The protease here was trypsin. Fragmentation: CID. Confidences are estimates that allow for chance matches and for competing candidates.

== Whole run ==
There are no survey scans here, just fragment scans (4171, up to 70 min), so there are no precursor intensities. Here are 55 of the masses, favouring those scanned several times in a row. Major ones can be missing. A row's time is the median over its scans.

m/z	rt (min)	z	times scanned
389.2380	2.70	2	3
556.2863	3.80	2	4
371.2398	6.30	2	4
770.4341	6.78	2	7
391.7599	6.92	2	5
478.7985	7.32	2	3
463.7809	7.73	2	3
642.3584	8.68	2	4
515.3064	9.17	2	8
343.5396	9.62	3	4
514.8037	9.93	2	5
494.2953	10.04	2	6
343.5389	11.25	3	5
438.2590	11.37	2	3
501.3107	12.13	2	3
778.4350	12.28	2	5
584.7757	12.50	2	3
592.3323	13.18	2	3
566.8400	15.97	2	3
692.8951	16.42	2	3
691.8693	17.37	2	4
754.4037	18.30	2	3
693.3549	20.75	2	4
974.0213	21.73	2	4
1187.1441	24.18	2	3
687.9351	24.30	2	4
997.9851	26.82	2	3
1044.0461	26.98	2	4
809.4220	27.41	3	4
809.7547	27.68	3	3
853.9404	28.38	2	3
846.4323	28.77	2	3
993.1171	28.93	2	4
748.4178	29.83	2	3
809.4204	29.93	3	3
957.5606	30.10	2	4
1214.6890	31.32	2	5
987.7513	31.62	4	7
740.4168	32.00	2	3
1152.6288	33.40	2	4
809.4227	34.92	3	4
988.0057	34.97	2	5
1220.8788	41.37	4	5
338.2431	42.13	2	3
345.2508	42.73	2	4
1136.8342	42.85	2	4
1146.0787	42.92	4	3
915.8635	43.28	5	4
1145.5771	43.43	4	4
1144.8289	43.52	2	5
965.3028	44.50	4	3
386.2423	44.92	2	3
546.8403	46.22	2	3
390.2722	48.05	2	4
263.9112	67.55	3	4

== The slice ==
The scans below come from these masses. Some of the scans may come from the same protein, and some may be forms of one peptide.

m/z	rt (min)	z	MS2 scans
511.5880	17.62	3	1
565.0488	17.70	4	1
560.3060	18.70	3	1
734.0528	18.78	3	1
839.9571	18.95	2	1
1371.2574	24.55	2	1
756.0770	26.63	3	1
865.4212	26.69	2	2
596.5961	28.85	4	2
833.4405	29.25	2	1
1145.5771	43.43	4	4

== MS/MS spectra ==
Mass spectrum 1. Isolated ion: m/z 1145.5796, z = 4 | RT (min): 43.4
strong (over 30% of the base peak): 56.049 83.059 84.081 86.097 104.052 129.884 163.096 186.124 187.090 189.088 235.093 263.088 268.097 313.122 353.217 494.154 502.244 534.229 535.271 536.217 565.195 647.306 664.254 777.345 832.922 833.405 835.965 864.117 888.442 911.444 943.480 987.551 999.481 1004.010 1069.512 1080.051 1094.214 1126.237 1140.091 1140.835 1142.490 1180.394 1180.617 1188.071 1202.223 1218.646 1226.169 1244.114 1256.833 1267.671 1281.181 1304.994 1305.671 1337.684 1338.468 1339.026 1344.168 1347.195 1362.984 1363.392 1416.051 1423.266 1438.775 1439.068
ID: unknown

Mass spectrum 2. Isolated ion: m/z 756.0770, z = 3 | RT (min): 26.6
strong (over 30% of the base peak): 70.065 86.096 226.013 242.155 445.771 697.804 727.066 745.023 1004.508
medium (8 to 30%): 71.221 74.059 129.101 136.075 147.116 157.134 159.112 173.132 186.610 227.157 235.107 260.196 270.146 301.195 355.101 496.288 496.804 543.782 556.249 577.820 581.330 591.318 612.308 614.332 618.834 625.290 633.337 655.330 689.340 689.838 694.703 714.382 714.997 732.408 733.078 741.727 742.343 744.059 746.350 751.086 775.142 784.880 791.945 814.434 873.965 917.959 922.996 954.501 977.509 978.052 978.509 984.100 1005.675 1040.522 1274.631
ID: ALQGWKELPTETPLVSAYLK and a sodium ion in place of a proton (+21.982 Da), position not fixed by the fragments
P(correct): 30%
Runners-up: nothing close
Fragment assignments: 86.096 is imm L/I, 70.065 is imm P, 445.771 is y(8) 2+, 496.288 is y(9) 2+, 260.196 is y(2), 129.101 is y(1)-H2O, 136.075 is imm Y, 157.134 is a(2), 581.330 is y(5), 977.509 is y(17) 2+, 74.059 is y(1) 2+

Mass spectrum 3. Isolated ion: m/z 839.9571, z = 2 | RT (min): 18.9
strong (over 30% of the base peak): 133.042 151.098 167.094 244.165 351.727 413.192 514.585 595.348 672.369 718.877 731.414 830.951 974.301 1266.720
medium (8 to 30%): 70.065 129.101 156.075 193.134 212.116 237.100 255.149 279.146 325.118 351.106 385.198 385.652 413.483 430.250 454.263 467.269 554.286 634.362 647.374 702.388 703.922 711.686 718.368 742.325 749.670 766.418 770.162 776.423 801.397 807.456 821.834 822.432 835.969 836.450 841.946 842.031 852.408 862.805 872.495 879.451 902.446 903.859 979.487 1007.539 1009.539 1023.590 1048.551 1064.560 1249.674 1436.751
ID: FAGHPAAQVKLEWPK
P(correct): 99%
Runners-up: nothing close
Fragment assignments: 413.192 is b(4), 1266.720 is y(11), 244.165 is y(2), 830.951 is p-H2O 2+, 672.369 is y(5), 70.065 is imm P, 702.388 is y(12) 2+, 766.418 is y(14) 2+, 385.198 is a(4), 1249.674 is b(12), 1007.539 is b(10), 718.368 is b(13) 2+, 129.101 is y(1)-H2O, 879.451 is b(9), 430.250 is y(3)

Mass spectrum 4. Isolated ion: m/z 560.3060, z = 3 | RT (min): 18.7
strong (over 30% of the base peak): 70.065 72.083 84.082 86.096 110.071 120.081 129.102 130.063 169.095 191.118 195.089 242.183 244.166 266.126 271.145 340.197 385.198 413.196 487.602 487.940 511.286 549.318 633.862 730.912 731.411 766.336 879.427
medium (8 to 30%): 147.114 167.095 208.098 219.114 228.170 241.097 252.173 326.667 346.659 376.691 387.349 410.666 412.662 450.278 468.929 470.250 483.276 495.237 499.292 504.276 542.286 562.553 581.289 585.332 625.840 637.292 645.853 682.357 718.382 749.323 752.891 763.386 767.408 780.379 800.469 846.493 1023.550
The same neutral mass as scan 3, in a different charge state and at about the same time. The peaks in common include that scan's b(4), b(13) 2+ and y(2).
ID: FAGHPAAQVKLEWPK
P(correct): 99%
Runners-up: nothing close
Fragment assignments: 120.081 is imm F, 633.862 is y(11) 2+, 129.102 is y(1)-H2O, 413.196 is b(4), 244.166 is y(2), 84.082 is imm K-NH3, 70.065 is imm P, 385.198 is a(4), 731.411 is y(13) 2+ iso1, 511.286 is y(14) 3+, 730.912 is y(13) 2+, 110.071 is imm H, 271.145 is y(4)-H2O 2+, 72.083 is imm V, 266.126 is internal AGH, 86.096 is imm L/I, 191.118 is a(2), 326.667 is b(7) 2+, 147.114 is y(1), 219.114 is b(2), 585.332 is y(10) 2+, 718.382 is b(13) 2+, 504.276 is b(10) 2+, 780.379 is b(8), 800.469 is y(6), 581.289 is b(6), 450.278 is y(7) 2+

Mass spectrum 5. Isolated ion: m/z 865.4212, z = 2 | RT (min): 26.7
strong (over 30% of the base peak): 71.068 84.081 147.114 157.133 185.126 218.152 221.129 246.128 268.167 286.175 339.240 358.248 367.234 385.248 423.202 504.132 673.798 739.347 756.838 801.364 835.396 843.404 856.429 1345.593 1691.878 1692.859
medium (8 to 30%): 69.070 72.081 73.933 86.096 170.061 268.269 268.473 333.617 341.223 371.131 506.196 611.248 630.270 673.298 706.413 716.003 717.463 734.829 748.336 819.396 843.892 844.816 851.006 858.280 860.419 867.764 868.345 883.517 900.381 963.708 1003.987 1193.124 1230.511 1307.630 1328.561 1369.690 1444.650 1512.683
ID: ALTVPELTQQMFDAK + a potassium ion in place of a proton (+37.956 Da) (site open)
P(correct): 40%
Runners-up: nothing close
Fragment assignments: 367.234 is b(4)-H2O, 1345.593 is y(11), 286.175 is b(3), 218.152 is y(2), 147.114 is y(1), 268.167 is b(3)-H2O, 84.081 is imm K-NH3, 385.248 is b(4), 157.133 is a(2), 185.126 is b(2), 86.096 is imm L/I, 706.413 is b(7)-H2O, 371.131 is y(3), 1512.683 is b(13), 1230.511 is y(10)-H2O, 72.081 is imm V, 673.298 is y(11) 2+, 1444.650 is y(12), 1328.561 is y(11)-NH3

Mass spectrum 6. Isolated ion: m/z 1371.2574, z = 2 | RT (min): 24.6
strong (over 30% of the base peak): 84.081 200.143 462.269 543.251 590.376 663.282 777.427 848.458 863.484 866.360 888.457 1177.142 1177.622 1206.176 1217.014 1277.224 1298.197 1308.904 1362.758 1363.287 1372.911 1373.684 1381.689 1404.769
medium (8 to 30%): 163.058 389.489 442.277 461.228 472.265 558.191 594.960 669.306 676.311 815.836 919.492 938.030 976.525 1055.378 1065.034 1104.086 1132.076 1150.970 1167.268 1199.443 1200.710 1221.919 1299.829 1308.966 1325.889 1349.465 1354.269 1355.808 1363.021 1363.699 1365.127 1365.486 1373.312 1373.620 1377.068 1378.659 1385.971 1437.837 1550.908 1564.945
ID: KFLPGYAAGASELPLKVHETAVMALK
P(correct): 60%
Runners-up: nothing close
Fragment assignments: 1177.142 is y(23) 2+, 84.081 is imm K-NH3, 777.427 is b(7), 1362.758 is p-NH3 2+, 462.269 is y(4), 848.458 is b(8), 888.457 is b(9)-NH3, 1298.197 is b(25) 2+, 863.484 is b(17)-NH3 2+, 976.525 is b(10)

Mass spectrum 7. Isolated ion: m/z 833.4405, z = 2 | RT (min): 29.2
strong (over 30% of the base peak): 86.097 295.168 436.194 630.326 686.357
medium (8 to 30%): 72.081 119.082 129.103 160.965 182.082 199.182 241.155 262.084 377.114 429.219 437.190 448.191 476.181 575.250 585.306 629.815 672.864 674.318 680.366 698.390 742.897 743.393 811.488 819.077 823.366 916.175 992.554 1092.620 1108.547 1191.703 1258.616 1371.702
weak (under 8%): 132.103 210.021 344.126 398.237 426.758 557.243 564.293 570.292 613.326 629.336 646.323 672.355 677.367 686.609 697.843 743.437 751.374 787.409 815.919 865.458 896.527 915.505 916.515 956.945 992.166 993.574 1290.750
ID: TC[Carbamidomethyl]DVVVKLPDMILY
P(correct): 99%
Runners-up: nothing close
Fragment assignments: 86.097 is imm L/I, 295.168 is y(2), 686.357 is b(12) 2+, 72.081 is imm V, 262.084 is b(2), 743.393 is b(13) 2+ iso1, 674.318 is b(6), 742.897 is b(13) 2+, 629.815 is b(11) 2+, 182.082 is y(1), 575.250 is b(5), 476.181 is b(4), 377.114 is b(3), 992.554 is y(8), 1371.702 is b(12), 1258.616 is b(11), 448.191 is a(4), 564.293 is b(10) 2+, 344.126 is internal PDM, 557.243 is b(5)-H2O, 916.515 is b(8) iso1, 751.374 is y(6), 646.323 is a(6), 915.505 is b(8)

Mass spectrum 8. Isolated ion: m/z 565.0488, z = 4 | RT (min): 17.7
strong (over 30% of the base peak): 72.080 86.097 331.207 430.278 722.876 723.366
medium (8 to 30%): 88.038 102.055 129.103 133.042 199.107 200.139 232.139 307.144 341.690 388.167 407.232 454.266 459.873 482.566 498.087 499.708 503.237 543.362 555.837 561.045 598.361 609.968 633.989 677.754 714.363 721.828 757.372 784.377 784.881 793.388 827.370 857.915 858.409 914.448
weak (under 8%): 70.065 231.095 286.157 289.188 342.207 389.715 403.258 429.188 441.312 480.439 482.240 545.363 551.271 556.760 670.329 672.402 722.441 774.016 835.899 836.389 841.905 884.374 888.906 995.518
ID: NLKIETNPC[Carbamidomethyl]REETEIVVGR
P(correct): 90%
Runners-up: nothing close
Fragment assignments: 86.097 is imm L/I, 331.207 is y(3), 430.278 is y(4), 72.080 is imm V, 722.876 is y(12) 2+, 543.362 is y(5), 102.055 is imm E, 858.409 is b(14) 2+ iso1, 914.448 is b(15) 2+, 341.690 is b(6)-NH3 2+, 609.968 is b(15) 3+, 133.042 is imm C(cam), 232.139 is y(2), 784.881 is b(13)-NH3 2+, 407.232 is b(7) 2+, 857.915 is b(14) 2+, 714.363 is y(12)-NH3 2+, 784.377 is b(13)-H2O 2+, 793.388 is b(13) 2+, 598.361 is b(5), 200.139 is a(2), 672.402 is y(6), 482.240 is y(12) 3+, 70.065 is imm P

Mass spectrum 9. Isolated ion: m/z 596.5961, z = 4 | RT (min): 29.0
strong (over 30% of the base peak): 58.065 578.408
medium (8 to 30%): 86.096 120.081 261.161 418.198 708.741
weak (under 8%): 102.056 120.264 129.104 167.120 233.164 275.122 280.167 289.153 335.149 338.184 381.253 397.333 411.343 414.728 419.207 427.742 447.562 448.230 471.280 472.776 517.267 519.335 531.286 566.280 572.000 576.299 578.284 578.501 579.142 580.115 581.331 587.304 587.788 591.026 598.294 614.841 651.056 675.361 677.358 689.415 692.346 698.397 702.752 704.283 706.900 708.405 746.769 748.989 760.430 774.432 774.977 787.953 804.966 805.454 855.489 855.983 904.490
ID: FLGDIKTPVLAAFLHGISNNKK
P(correct): 90%
Runners-up: nothing close
Fragment assignments: 120.081 is imm F, 261.161 is b(2), 708.741 is y(20) 3+ iso1, 86.096 is imm L/I, 708.405 is y(20) 3+, 804.966 is y(15) 2+, 233.164 is a(2), 698.397 is y(13)-NH3 2+, 706.900 is y(13) 2+, 760.430 is y(7), 614.841 is y(11) 2+, 427.742 is b(8)-H2O 2+, 651.056 is y(18) 3+, 855.489 is y(16) 2+

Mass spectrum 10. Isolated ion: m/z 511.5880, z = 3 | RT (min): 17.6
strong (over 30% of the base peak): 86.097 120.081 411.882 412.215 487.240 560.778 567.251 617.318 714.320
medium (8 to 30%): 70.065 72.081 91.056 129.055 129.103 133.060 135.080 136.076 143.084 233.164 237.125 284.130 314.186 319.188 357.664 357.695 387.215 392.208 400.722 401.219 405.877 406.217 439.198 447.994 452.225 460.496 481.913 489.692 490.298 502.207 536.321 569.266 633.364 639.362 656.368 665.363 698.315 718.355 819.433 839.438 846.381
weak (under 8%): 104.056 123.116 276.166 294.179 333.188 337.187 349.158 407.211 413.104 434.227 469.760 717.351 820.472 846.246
ID: VIRADTYFDNYR
P(correct): 90%
Runners-up: nothing close
Fragment assignments: 86.097 is imm L/I, 120.081 is imm F, 567.251 is y(4), 714.320 is y(5), 136.076 is imm Y, 819.433 is b(7), 357.664 is y(5) 2+, 401.219 is b(7)-H2O 2+, 452.225 is y(3), 656.368 is b(6), 72.081 is imm V, 284.130 is y(4) 2+, 439.198 is y(6) 2+, 717.351 is y(11) 2+

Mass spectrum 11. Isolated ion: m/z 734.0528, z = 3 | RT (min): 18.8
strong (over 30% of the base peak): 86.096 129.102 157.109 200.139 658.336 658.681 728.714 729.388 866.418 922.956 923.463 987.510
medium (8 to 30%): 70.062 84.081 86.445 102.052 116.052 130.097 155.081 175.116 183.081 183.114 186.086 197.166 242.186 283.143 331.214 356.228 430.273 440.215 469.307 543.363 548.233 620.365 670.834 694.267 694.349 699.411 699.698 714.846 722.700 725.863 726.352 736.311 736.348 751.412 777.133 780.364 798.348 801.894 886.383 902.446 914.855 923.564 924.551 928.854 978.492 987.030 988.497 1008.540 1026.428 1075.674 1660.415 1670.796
Compared with scan 8, the neutral mass is about 57.03 Da lighter. Recurring here: that scan's y(3), y(4) and y(5). Moved by the same mass, divided by the ion's charge: that scan's y(12) 2+ to 694.349.
ID: NLKIETNPCREETEIVVGR
P(correct): 99%
Runners-up: nothing close
Fragment assignments: 866.418 is y(15) 2+, 86.096 is imm L/I, 922.956 is y(16) 2+, 658.336 is y(17) 3+, 157.109 is y(1)-H2O, 200.139 is a(2), 694.349 is y(12) 2+, 801.894 is y(14) 2+, 84.081 is imm K-NH3, 331.214 is y(3), 175.116 is y(1), 543.363 is y(5), 430.273 is y(4), 356.228 is b(3), 699.411 is b(6), 70.062 is imm P, 469.307 is b(4), 978.492 is y(17)-NH3 2+

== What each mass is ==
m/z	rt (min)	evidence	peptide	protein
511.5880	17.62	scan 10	VIRADTYFDNYR	-
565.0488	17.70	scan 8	NLKIETNPC[Carbamidomethyl]REETEIVVGR	-
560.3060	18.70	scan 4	FAGHPAAQVKLEWPK	-
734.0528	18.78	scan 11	NLKIETNPCREETEIVVGR	-
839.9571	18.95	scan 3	FAGHPAAQVKLEWPK	-
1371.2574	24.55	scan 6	KFLPGYAAGASELPLKVHETAVMALK (uncertain)	-
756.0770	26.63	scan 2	ALQGWKELPTETPLVSAYLK, carrying a sodium ion in place of a proton (+21.982 Da) at an undetermined site (only a guess)	-
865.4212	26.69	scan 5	ALTVPELTQQMFDAK, carrying a potassium ion in place of a proton (+37.956 Da) at an undetermined site (only a guess)	TUBB4A, if the peptide is right
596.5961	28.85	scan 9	FLGDIKTPVLAAFLHGISNNKK	-
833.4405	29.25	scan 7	TC[Carbamidomethyl]DVVVKLPDMILY	-
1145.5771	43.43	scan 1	no label	-